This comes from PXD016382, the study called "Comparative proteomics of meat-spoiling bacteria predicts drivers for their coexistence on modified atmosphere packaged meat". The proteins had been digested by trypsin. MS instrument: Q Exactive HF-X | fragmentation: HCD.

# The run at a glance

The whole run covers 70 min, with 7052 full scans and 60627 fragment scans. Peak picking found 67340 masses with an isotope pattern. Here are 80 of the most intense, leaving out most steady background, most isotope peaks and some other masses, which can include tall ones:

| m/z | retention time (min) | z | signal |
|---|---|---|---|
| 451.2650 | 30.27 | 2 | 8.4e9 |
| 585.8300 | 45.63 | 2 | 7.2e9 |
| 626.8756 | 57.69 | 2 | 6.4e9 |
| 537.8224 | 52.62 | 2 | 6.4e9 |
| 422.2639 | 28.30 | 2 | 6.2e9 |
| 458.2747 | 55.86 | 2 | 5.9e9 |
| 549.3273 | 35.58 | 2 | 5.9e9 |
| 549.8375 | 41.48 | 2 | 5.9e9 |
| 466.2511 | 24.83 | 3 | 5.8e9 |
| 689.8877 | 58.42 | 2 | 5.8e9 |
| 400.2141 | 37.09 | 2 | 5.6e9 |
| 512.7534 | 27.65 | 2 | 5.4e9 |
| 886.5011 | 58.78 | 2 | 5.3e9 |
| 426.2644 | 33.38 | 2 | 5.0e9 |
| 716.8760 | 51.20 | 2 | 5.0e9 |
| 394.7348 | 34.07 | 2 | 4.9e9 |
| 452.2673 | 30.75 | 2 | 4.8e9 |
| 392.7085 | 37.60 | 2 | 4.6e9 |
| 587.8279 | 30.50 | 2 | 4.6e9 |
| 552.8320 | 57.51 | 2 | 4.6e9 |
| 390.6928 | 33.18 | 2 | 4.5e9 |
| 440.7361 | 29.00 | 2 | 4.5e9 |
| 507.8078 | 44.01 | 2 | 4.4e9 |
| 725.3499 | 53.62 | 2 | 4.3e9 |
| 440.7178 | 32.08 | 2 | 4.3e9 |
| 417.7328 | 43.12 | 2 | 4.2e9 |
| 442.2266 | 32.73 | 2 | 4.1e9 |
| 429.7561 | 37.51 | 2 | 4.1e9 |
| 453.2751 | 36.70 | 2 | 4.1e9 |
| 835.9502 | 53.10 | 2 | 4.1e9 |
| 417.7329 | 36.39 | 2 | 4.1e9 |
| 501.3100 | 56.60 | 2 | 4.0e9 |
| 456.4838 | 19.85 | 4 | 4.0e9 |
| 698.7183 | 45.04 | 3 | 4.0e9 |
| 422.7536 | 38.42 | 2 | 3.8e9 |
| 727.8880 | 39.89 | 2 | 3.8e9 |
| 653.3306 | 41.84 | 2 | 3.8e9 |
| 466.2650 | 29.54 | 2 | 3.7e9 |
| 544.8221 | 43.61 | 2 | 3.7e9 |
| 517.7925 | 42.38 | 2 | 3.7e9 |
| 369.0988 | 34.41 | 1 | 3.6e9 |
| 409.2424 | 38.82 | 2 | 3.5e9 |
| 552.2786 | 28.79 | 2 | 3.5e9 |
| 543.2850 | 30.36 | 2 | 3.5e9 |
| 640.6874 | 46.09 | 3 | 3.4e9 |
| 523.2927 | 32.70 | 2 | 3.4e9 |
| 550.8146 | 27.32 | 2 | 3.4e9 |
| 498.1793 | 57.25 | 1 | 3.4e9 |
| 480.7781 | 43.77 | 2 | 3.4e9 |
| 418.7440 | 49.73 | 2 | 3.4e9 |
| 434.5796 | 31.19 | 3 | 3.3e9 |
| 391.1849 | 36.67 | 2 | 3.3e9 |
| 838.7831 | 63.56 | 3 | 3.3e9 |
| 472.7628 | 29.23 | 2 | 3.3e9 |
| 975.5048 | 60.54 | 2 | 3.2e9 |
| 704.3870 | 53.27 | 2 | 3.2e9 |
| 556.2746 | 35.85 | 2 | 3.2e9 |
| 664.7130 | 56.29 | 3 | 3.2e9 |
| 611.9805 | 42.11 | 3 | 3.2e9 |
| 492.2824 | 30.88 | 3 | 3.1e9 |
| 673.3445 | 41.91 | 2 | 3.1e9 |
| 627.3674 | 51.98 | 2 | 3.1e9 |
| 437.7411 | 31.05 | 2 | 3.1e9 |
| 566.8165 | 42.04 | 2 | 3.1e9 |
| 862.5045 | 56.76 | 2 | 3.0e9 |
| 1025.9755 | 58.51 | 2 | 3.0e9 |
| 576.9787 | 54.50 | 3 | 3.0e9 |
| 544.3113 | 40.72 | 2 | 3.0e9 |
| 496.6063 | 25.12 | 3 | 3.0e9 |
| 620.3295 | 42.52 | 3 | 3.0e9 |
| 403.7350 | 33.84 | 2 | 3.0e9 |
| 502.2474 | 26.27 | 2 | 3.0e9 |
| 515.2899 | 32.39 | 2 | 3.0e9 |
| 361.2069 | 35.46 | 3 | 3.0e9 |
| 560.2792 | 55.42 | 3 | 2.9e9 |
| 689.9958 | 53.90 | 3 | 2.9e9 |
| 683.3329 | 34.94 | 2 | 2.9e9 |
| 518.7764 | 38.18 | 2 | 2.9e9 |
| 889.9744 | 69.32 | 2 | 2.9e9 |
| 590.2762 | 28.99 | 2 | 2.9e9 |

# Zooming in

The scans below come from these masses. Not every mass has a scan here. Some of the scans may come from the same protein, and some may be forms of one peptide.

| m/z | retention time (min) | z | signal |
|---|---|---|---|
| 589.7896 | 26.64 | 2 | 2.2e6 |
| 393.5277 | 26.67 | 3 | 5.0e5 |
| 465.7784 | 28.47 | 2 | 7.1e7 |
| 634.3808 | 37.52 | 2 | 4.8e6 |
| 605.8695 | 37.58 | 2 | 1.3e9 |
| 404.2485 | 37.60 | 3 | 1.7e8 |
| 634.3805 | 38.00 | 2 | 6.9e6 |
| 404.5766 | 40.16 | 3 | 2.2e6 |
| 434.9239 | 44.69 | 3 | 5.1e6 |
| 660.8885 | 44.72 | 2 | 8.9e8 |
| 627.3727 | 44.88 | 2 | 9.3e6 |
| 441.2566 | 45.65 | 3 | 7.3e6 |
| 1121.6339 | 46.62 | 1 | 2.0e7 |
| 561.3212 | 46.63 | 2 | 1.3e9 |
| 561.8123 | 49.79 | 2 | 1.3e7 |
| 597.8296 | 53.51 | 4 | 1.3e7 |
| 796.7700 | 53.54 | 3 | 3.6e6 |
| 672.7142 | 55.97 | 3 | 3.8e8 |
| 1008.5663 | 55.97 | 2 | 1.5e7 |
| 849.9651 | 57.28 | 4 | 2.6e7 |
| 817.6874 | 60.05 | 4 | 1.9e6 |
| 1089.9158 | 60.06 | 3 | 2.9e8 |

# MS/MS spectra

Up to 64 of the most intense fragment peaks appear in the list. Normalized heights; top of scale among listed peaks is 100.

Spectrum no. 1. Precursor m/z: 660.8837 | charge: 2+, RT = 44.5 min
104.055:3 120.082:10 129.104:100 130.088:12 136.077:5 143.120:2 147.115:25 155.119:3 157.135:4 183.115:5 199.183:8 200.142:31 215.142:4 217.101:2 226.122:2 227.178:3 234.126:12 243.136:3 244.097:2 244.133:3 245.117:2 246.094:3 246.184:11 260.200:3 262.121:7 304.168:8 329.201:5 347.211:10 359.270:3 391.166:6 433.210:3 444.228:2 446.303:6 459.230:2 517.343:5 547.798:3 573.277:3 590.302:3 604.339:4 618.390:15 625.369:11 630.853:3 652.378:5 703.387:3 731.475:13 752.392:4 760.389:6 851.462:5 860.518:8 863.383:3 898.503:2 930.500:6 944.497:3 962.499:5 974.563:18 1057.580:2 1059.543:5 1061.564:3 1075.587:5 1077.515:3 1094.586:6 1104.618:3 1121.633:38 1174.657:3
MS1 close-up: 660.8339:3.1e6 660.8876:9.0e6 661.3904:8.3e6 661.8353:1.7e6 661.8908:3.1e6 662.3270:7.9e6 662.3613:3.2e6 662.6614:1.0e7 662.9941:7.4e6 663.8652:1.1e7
Match: AKFNEITASLVK (prob. 0.90)
Fragment matches: 147.115 y1, 246.184 y2, 359.270 y3, 446.303 y4, 517.343 y5, 618.390 y6, 731.475 y7, 860.518 y8, 974.563 y9, 1121.633 y10, 625.369 y11²⁺, 200.142 b2, 347.211 b3, 590.302 b5, 703.387 b6, 962.499 b9, 1075.587 b10, 1174.657 b11, 129.104 y1-H2O, 130.088 y1-NH3, 183.115 b2-NH3, 329.201 b3-H2O, 444.228 b4-NH3, 573.277 b5-NH3, 944.497 b9-H2O, 1057.580 b10-H2O, 652.378 precursor-NH3²⁺, 215.142 internal IT, 243.136 internal EI, 244.097 internal NE, 120.082 imm F
Probable co-eluting peptide: NFEGIVEVNGDK [z=2] - 262.121 b2, 391.166 b3, 433.210 y4, 760.389 y7, 930.500 y9, 1059.543 y10

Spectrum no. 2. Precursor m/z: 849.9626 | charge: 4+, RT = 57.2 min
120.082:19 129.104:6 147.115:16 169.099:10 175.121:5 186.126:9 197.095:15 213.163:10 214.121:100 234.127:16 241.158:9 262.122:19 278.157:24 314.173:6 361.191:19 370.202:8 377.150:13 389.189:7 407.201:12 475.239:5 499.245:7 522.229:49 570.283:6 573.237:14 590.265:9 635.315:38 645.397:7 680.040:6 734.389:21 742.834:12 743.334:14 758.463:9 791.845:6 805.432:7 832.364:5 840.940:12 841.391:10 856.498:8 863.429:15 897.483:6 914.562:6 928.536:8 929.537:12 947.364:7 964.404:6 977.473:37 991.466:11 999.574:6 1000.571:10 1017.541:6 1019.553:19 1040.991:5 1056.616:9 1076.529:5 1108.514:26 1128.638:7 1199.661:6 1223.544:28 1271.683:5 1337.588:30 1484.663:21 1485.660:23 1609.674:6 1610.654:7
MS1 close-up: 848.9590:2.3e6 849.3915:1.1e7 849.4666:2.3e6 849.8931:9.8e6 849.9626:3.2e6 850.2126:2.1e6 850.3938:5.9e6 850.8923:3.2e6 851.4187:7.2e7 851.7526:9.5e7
Match: KTLSSATEAQIDLPFIASGEQGPLHLQTSLSR selected as M+1 (prob. 0.60)
Fragment matches: 175.121 y1, 805.432 y15²⁺, 840.940 y16²⁺, 897.483 y17²⁺, 1019.553 y19²⁺, 680.040 y19³⁺, 1017.541 b10, 120.082 imm F

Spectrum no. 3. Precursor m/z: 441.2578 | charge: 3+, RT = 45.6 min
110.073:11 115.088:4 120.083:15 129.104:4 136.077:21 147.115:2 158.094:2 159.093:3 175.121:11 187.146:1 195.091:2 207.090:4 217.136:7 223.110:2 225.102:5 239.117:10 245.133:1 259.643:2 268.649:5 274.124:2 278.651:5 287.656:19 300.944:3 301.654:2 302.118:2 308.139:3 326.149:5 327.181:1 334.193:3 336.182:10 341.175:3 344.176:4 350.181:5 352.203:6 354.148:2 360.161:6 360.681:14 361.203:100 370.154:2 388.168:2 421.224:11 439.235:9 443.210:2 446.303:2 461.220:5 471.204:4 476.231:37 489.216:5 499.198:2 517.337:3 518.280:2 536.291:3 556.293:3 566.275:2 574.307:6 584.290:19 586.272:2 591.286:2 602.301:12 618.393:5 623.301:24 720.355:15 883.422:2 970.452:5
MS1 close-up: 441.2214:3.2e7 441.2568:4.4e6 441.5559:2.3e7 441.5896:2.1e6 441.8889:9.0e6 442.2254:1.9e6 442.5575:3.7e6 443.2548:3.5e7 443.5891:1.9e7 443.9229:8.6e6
Relative to scan 1, the neutral mass is about 1.00 Da heavier. Shared peaks include scan 1's y1, y4, y5 and y6. Moved by the same mass: scan 1's b5 to 591.286.
Match: AKFN(deam)EITASLVK (prob. 0.55)
Fragment matches: 147.115 y1, 446.303 y4, 517.337 y5, 618.393 y6, 591.286 b5, 129.104 y1-H2O, 223.110 b4-NH3²⁺, 344.176 b6-NH3²⁺, 120.083 imm F

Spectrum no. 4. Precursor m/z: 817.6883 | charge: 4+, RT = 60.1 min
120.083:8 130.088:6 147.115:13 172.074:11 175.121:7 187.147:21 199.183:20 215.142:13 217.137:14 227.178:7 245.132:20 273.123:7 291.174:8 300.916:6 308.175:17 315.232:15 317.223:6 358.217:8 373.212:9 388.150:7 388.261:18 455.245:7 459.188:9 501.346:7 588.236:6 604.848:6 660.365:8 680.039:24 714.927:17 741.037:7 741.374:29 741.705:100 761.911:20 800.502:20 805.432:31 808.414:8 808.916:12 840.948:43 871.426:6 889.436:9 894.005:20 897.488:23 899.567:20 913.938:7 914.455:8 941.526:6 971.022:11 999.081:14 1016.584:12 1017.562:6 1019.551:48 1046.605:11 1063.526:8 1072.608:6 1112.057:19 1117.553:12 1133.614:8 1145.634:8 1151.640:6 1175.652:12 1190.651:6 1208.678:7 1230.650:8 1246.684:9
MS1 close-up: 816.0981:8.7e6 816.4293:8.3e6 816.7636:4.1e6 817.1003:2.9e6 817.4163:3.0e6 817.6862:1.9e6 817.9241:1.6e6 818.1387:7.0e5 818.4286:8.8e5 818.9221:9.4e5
Match: TLSSATEAQIDLPFIASGEQGPLHLQTSLSR (prob. 0.90)
Fragment matches: 175.121 y1, 941.526 y8, 1208.678 y11, 604.848 y11²⁺, 761.911 y14²⁺, 805.432 y15²⁺, 840.948 y16²⁺, 897.488 y17²⁺, 971.022 y18²⁺, 1019.551 y19²⁺, 680.039 y19³⁺, 1133.614 y21²⁺, 215.142 b2, 889.436 b9, 1117.553 b11, 1230.650 b12, 358.217 y3-NH3, 660.365 y12-NH3²⁺, 871.426 b9-H2O, 187.147 a2, 120.083 imm F
Probable co-eluting peptide: GNTDAEM(ox)VDALIAAVK [z=2] - 147.115 y1, 172.074 b2, 273.123 b3, 317.223 y3, 388.150 b4, 388.261 y4, 459.188 b5, 501.346 y5, 588.236 b6, 800.502 y8, 899.567 y9, 1046.605 y10, 1175.652 y11, 1246.684 y12

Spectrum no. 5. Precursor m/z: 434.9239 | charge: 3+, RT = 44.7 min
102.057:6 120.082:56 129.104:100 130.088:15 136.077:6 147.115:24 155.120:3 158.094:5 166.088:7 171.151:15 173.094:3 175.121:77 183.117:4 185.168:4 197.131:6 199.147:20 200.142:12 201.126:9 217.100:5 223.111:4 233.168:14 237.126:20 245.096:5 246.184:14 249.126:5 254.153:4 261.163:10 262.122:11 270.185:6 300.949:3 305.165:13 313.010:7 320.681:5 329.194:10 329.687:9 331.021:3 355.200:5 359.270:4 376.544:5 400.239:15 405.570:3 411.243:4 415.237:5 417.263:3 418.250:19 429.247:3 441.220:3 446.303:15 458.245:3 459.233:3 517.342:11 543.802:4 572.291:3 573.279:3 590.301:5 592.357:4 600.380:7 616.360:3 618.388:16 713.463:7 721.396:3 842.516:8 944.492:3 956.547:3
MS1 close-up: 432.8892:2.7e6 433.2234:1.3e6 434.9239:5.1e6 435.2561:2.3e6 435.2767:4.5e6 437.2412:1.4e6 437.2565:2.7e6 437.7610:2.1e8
Against scan 1, the neutral mass is about 18.00 Da lighter. Shared peaks include that scan's b2, b5, y1, y2, y3, y4 and y5. Shifted by that mass: scan 1's b9 to 944.492, y6 to 600.380, y7 to 713.463, y8 to 842.516, y9 to 956.547.
Match: AKFNEIT(-h2o)ASLVK (prob. 0.70)
Fragment matches: 147.115 y1, 246.184 y2, 359.270 y3, 446.303 y4, 517.342 y5, 600.380 y6, 713.463 y7, 842.516 y8, 956.547 y9, 616.360 y11²⁺, 411.243 y11³⁺, 200.142 b2, 590.301 b5, 944.492 b9, 129.104 y1-H2O, 130.088 y1-NH3, 543.802 y10-NH3²⁺, 183.117 b2-NH3, 572.291 b5-H2O, 573.279 b5-NH3, 429.247 precursor-NH3³⁺, 355.200 internal IT(-h2o)AS, 102.057 imm E, 120.082 imm F

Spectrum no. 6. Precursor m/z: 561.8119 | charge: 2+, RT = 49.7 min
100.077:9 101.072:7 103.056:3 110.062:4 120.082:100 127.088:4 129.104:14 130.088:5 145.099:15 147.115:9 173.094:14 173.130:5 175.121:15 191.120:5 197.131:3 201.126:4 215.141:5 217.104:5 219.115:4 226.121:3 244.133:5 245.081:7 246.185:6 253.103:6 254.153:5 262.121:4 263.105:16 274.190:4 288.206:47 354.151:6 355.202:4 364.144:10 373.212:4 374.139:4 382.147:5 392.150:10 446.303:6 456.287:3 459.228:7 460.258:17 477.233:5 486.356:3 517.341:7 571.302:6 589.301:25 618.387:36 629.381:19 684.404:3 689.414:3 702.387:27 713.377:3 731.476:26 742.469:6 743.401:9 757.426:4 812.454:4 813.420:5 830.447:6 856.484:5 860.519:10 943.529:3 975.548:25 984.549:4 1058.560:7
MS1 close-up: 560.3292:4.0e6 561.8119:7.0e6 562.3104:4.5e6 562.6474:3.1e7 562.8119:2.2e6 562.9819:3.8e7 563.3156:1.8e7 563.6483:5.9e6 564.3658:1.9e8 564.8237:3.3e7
Relative to scan 1, the neutral mass is about 198.14 Da lighter. Shared peaks include scan 1's y1, y2, y4, y5, y6, y7 and y8. Shifted by that mass: that scan's b5 to 392.150 (b3 here).
Match: FN(deam)EITASLVK (prob. 0.99)
Fragment matches: 147.115 y1, 246.185 y2, 446.303 y4, 517.341 y5, 618.387 y6, 731.476 y7, 860.519 y8, 975.548 y9, 263.105 b2, 392.150 b3, 129.104 y1-H2O, 130.088 y1-NH3, 374.139 b3-H2O, 145.099 internal TA-CO, 173.094 internal TA, 173.130 internal SL-CO, 197.131 internal IT-H2O, 201.126 internal SL, 215.141 internal IT, 245.081 internal N(deam)E, 373.212 internal ITAS, 120.082 imm F

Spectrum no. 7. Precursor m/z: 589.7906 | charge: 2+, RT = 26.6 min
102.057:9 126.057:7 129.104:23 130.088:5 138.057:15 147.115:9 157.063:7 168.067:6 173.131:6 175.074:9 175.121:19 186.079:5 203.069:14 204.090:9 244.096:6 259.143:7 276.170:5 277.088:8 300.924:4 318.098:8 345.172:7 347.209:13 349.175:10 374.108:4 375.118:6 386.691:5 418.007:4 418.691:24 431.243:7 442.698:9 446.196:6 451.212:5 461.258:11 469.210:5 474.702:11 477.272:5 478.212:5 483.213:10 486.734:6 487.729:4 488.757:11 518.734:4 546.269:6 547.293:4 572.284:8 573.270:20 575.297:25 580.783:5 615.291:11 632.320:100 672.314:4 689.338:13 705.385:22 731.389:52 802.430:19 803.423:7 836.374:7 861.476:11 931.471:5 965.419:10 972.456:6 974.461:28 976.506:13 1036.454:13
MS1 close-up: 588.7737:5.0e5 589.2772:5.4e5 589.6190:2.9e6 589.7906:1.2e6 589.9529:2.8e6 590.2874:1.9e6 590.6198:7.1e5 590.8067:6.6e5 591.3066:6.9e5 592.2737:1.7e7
Match: SDN(deam)GVDLKSDK (prob. 0.99)
Fragment matches: 147.115 y1, 349.175 y3, 477.272 y4, 705.385 y6, 861.476 y8, 431.243 y8²⁺, 976.506 y9, 488.757 y9²⁺, 546.269 y10²⁺, 203.069 b2, 318.098 b3, 375.118 b4, 129.104 y1-H2O, 130.088 y1-NH3, 175.074 a2, 580.783 precursor-H2O²⁺

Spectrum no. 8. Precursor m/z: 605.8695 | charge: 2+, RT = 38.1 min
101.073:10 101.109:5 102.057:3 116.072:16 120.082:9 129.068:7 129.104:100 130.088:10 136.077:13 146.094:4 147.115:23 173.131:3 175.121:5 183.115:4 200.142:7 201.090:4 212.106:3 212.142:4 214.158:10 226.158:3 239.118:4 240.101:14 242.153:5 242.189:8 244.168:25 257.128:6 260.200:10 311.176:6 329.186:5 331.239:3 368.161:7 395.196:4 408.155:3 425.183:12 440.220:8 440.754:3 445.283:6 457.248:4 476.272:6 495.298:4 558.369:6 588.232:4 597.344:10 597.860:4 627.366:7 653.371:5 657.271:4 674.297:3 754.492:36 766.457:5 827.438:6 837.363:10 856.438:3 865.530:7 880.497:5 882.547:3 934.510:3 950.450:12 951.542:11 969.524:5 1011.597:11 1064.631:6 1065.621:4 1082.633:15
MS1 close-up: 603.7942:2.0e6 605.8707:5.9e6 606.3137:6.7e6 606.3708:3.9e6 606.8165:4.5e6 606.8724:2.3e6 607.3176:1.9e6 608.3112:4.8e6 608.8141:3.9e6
Match: KAEQPVLNALK (prob. 0.99)
Fragment matches: 147.115 y1, 260.200 y2, 331.239 y3, 445.283 y4, 558.369 y5, 754.492 y7, 882.547 y8, 1011.597 y9, 1082.633 y10, 200.142 b2, 329.186 b3, 457.248 b4, 653.371 b6, 766.457 b7, 880.497 b8, 440.754 b8²⁺, 951.542 b9, 476.272 b9²⁺, 1064.631 b10, 129.104 y1-H2O, 130.088 y1-NH3, 242.189 y2-H2O, 865.530 y8-NH3, 183.115 b2-NH3, 311.176 b3-H2O, 440.220 b4-NH3, 934.510 b9-NH3, 101.109 a1, 495.298 internal PVLNA, 101.073 imm Q, 102.057 imm E

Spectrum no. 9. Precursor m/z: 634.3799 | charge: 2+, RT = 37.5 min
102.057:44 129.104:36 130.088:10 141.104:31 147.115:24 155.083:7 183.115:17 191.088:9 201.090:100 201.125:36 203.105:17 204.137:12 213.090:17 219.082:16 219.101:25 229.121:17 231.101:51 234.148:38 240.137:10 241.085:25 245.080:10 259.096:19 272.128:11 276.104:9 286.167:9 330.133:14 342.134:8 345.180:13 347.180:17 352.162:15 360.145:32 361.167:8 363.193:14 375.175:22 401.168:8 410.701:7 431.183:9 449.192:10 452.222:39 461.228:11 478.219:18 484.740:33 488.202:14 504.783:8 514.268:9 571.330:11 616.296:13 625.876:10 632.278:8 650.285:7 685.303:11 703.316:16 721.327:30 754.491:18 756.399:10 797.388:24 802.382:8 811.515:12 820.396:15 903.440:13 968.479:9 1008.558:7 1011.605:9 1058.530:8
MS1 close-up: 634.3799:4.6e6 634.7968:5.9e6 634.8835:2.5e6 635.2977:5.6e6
Match: K(cam)AEQPVLNALK (prob. 0.25); alternatively KAE(cam)QPVLNALK (prob. 0.10)
These differ only in where the modification sits.
Fragment matches, assuming the first: 147.115 y1, 754.491 y7, 1011.605 y9, 514.268 b4, 1008.558 b9, 504.783 b9²⁺, 129.104 y1-H2O, 130.088 y1-NH3, 240.137 b2-NH3, 102.057 imm E

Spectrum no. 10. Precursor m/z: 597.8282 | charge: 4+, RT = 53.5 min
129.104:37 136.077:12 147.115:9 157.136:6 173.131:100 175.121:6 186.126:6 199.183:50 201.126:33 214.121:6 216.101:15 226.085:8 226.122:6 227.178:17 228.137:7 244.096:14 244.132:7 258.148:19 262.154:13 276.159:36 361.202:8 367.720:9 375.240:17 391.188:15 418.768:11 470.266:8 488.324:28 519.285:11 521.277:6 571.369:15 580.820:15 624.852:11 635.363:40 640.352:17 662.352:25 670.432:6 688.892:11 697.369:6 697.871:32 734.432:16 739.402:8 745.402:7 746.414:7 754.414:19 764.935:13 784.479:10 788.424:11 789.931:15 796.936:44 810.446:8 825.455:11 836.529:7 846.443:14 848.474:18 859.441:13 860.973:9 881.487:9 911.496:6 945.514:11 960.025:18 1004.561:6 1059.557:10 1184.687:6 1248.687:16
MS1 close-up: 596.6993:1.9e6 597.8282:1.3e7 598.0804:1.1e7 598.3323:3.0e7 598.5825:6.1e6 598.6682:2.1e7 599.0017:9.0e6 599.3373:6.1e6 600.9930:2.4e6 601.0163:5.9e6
Match: IINEPTAAALAYGLDKLDKN(deam)EK (prob. 0.99)
Fragment matches: 147.115 y1, 276.159 y2, 391.188 y3, 519.285 y4, 580.820 y10²⁺, 662.352 y11²⁺, 697.871 y12²⁺, 754.414 y13²⁺, 789.931 y14²⁺, 825.455 y15²⁺, 860.973 y16²⁺, 911.496 y17²⁺, 960.025 y18²⁺, 640.352 y18³⁺, 227.178 b2, 470.266 b4, 739.402 b7, 810.446 b8, 881.487 b9, 129.104 y1-H2O, 258.148 y2-H2O, 745.402 y13-H2O²⁺, 199.183 a2, 214.121 internal AAA, 226.122 internal TAA-H2O, 244.132 internal TAA, 136.077 imm Y

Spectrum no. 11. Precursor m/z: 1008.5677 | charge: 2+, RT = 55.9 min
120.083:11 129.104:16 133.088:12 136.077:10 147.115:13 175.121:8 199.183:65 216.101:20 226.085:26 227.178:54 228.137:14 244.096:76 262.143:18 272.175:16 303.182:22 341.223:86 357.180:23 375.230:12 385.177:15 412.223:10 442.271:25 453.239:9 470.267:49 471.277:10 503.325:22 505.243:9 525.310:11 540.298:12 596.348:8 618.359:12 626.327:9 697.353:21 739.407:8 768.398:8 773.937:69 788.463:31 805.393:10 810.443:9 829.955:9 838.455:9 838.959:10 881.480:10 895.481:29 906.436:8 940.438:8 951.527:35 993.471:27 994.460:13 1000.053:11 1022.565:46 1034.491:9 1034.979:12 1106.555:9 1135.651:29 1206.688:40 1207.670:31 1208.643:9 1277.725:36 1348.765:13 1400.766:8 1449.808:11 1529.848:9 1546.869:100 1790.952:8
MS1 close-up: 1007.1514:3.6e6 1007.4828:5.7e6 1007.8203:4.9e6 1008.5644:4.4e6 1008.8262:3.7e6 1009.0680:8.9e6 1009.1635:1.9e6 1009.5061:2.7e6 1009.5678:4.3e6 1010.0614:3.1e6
Compared with scan 10, the neutral mass is about 372.16 Da lighter. The peaks in common include scan 10's b2, b4, b7, b8, b9 and y1. Moved by the same mass, divided by the ion's charge: scan 10's y18²⁺ to 773.937 (y15²⁺ here).
Match: IINEPTAAALAYGLDKLDK (prob. 0.99)
Fragment matches: 147.115 y1, 262.143 y2, 375.230 y3, 503.325 y4, 618.359 y5, 788.463 y7, 951.527 y8, 1022.565 y9, 1135.651 y10, 1206.688 y11, 1277.725 y12, 1348.765 y13, 1449.808 y14, 1546.869 y15, 773.937 y15²⁺, 838.455 y16²⁺, 895.481 y17²⁺, 227.178 b2, 341.223 b3, 470.267 b4, 739.407 b7, 810.443 b8, 881.480 b9, 129.104 y1-H2O, 1529.848 y15-NH3, 453.239 b4-NH3, 199.183 a2, 442.271 a4, 1000.053 precursor-NH3²⁺, 216.101 internal NE-CO, 226.085 internal NE-H2O, 228.137 internal IN, 244.096 internal NE, 357.180 internal INE, 412.223 internal PTAAA, 525.310 internal PTAAAL, 136.077 imm Y, 838.959 y16²⁺ iso1
Probable co-eluting peptide: HFNQAVDQFQDVQFLTISTNSVSDQR [z=3] - 175.121 y1, 303.182 y2, 505.243 y4, 697.353 b6, 805.393 y7, 906.436 y8, 940.438 b8, 993.471 y9, 1106.555 y10

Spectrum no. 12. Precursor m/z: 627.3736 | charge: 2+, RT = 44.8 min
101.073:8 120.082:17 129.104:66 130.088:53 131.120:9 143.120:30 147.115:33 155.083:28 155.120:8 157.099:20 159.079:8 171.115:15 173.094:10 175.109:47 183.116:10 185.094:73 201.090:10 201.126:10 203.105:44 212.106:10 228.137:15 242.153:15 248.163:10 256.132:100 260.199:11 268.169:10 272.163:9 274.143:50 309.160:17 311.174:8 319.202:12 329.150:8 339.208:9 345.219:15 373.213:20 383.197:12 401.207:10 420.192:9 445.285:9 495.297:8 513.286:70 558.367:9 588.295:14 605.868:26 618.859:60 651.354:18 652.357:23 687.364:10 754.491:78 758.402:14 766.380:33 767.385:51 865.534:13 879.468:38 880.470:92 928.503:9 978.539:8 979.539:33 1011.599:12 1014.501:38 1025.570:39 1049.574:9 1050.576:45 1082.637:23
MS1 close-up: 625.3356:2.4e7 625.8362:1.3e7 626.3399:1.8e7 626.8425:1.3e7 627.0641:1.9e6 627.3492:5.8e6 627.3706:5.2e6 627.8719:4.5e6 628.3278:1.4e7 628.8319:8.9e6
Against scan 8, this peptide measures about 43.01 Da heavier. Recurring here: scan 8's y1, y2, y4, y5, y7, y9 and y10.
Match: (carb)-KAEQPVLNALK (prob. 0.60); alternatively K(carb)AEQPVLNALK (prob. 0.25)
These differ only in where the modification sits.
Fragment matches, assuming the first: 147.115 y1, 260.199 y2, 445.285 y4, 558.367 y5, 754.491 y7, 1011.599 y9, 1082.637 y10, 129.104 y1-H2O, 130.088 y1-NH3, 865.534 y8-NH3, 618.859 precursor-NH3²⁺, 101.073 imm Q

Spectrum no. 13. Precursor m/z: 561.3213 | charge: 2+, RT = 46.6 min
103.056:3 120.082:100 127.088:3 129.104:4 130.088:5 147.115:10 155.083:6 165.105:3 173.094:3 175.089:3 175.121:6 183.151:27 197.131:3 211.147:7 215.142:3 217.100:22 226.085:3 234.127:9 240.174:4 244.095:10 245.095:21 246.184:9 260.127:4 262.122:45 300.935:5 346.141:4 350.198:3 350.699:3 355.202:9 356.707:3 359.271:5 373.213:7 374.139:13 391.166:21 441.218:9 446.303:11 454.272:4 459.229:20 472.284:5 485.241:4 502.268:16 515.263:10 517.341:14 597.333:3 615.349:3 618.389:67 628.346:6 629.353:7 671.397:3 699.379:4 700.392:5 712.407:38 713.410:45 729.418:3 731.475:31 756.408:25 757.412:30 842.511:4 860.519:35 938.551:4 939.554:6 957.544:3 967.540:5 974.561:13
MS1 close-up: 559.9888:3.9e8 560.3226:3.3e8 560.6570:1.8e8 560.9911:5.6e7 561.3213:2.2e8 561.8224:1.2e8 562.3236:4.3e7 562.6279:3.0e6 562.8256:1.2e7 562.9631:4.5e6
Relative to scan 6, this peptide measures about 0.98 Da lighter. Shared peaks include scan 6's y1, y2, y4, y5, y6, y7 and y8. Moved by the same mass: that scan's b2 to 262.122, b3 to 391.166, y9 to 974.561.
Match: FNEITASLVK (prob. 0.99)
Fragment matches: 147.115 y1, 246.184 y2, 359.271 y3, 446.303 y4, 517.341 y5, 618.389 y6, 731.475 y7, 860.519 y8, 974.561 y9, 262.122 b2, 391.166 b3, 129.104 y1-H2O, 130.088 y1-NH3, 842.511 y8-H2O, 957.544 y9-NH3, 245.095 b2-NH3, 374.139 b3-NH3, 234.127 a2, 155.083 internal TA-H2O, 173.094 internal TA, 197.131 internal IT-H2O, 215.142 internal IT, 226.085 internal NE-H2O, 244.095 internal NE, 260.127 internal TAS, 373.213 internal ITAS, 120.082 imm F
Probable co-eluting peptide: RTGAEIAGPIPLPTER [z=3] - 175.121 y1, 502.268 y4, 515.263 b5, 615.349 y5, 628.346 b6, 712.407 y6, 756.408 b8

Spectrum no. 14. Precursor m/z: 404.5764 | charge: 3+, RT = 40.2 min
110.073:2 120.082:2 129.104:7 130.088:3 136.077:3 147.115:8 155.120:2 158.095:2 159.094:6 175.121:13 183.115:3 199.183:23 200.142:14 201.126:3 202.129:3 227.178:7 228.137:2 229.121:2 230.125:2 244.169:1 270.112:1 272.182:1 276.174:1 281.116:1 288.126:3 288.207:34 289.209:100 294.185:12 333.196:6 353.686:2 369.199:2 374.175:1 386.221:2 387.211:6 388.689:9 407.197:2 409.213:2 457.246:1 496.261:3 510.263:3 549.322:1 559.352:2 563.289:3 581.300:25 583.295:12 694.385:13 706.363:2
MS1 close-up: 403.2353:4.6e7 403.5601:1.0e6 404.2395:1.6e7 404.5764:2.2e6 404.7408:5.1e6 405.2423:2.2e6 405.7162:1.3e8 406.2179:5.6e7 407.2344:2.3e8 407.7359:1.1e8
Against scan 8, the neutral mass is about 0.98 Da heavier. The peaks in common include that scan's b2, b4 and y1. Moved by the same mass: scan 8's y5 to 559.352.
Match: KAEQPVLN(deam)ALK (prob. 0.55); alternatively KQYRIIDFK selected as M+1 (prob. 0.05)
The evidence is split between these peptides.
Fragment matches, assuming the first: 147.115 y1, 559.352 y5, 200.142 b2, 457.246 b4, 129.104 y1-H2O, 130.088 y1-NH3, 183.115 b2-NH3

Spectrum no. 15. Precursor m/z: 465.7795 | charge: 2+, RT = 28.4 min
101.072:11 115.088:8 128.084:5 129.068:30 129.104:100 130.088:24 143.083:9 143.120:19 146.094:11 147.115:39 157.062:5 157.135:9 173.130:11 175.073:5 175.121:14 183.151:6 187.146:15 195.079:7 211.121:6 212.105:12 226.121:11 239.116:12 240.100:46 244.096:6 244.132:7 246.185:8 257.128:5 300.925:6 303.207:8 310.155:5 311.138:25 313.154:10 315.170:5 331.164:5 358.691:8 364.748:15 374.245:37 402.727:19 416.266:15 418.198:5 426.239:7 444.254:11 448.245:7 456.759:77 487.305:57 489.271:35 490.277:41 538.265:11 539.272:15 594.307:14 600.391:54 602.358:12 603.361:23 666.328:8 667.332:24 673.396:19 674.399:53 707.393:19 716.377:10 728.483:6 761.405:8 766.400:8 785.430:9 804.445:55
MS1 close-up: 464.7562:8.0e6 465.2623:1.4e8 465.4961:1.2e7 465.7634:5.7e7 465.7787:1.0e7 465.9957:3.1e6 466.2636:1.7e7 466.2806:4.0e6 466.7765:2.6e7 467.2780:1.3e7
Match: SDKLALQR (prob. 0.99)
Fragment matches: 175.121 y1, 416.266 y3, 487.305 y4, 600.391 y5, 728.483 y6, 364.748 y6²⁺, 331.164 b3, 444.254 b4, 313.154 b3-H2O, 426.239 b4-H2O, 175.073 a2, 101.072 imm Q
Probable co-eluting peptide: QQAIDAGVK [z=2] - 147.115 y1, 246.185 y2, 257.128 b2, 303.207 y3, 374.245 y4, 489.271 y5, 602.358 y6, 673.396 y7

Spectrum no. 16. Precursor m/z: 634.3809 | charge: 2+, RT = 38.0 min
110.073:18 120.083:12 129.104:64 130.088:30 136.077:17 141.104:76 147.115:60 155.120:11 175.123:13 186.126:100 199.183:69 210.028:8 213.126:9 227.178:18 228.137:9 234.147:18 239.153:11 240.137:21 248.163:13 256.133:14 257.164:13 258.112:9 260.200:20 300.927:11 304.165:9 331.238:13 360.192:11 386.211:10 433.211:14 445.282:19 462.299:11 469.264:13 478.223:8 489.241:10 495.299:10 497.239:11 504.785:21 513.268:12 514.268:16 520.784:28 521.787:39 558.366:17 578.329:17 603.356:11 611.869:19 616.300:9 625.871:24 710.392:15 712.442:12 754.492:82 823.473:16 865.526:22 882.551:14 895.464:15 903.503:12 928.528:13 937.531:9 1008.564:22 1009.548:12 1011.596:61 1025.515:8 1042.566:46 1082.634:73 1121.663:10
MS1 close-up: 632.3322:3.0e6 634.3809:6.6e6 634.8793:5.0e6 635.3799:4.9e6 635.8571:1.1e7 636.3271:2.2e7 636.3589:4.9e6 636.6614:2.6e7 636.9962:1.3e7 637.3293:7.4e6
Compared with scan 8, this peptide measures about 57.02 Da heavier. Shared peaks include scan 8's y2, y3, y4, y5, y7, y8, y9 and y10. Shifted by that mass: that scan's b2 to 257.164, b3 to 386.211, b4 to 514.268, b6 to 710.392, b7 to 823.473.
Match: (cam)-KAEQPVLNALK (prob. 0.55); alternatively K(cam)AEQPVLNALK (prob. 0.35)
These differ only in where the modification sits.
Fragment matches, assuming the first: 147.115 y1, 260.200 y2, 331.238 y3, 445.282 y4, 558.366 y5, 754.492 y7, 882.551 y8, 1011.596 y9, 1082.634 y10, 186.126 b1, 257.164 b2, 386.211 b3, 514.268 b4, 710.392 b6, 823.473 b7, 469.264 b8²⁺, 1008.564 b9, 504.785 b9²⁺, 129.104 y1-H2O, 130.088 y1-NH3, 865.526 y8-NH3, 239.153 b2-H2O, 240.137 b2-NH3, 497.239 b4-NH3, 625.871 precursor-NH3²⁺, 228.137 internal LN, 258.112 internal EQ, 495.299 internal PVLNA

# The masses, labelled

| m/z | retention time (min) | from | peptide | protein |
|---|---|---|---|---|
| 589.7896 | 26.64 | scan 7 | SDN(deam)GVDLKSDK | dnaK |
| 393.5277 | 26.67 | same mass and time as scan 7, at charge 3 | SDN(deam)GVDLKSDK | dnaK |
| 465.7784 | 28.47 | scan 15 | SDKLALQR | dnaK |
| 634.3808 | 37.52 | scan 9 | K(cam)AEQPVLNALK (only a guess) | dnaK, if the peptide is right |
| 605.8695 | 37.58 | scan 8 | KAEQPVLNALK | dnaK |
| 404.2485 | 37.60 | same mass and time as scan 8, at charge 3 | KAEQPVLNALK | dnaK |
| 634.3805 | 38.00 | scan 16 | (cam)-KAEQPVLNALK (site uncertain) | dnaK |
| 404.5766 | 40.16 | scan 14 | KAEQPVLN(deam)ALK (uncertain) | dnaK, if the peptide is right |
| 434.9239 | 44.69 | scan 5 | AKFNEIT(-h2o)ASLVK (uncertain) | dnaK, if the peptide is right |
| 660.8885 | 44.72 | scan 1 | AKFNEITASLVK | dnaK |
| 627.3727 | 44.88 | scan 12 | (carb)-KAEQPVLNALK (site uncertain) | dnaK |
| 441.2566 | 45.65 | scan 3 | AKFN(deam)EITASLVK (uncertain) | dnaK, if the peptide is right |
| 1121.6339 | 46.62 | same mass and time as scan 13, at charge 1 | FNEITASLVK | dnaK |
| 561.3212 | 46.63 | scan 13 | FNEITASLVK | dnaK |
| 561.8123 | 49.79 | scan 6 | FN(deam)EITASLVK | dnaK |
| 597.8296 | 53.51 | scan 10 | IINEPTAAALAYGLDKLDKN(deam)EK | dnaK |
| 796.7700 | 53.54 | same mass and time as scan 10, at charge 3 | IINEPTAAALAYGLDKLDKN(deam)EK | dnaK |
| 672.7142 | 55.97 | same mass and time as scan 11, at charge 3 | IINEPTAAALAYGLDKLDK | dnaK |
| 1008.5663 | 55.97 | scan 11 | IINEPTAAALAYGLDKLDK | dnaK |
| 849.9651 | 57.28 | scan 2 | KTLSSATEAQIDLPFIASGEQGPLHLQTSLSR selected as M+1 (uncertain) | dnaK, if the peptide is right |
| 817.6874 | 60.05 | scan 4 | TLSSATEAQIDLPFIASGEQGPLHLQTSLSR | dnaK |
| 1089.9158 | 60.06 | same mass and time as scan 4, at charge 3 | TLSSATEAQIDLPFIASGEQGPLHLQTSLSR | dnaK |

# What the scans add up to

- Scans 1, 4, 6, 7, 8, 10, 11, 12, 13, 15 and 16: 8 peptides of Chaperone protein DnaK (dnaK, A0AB35FWL2). These scans cover residues 143-164, 217-232 and 243-296 of its 614 residues. Scans 2, 3, 5, 9 and 14 may belong here too.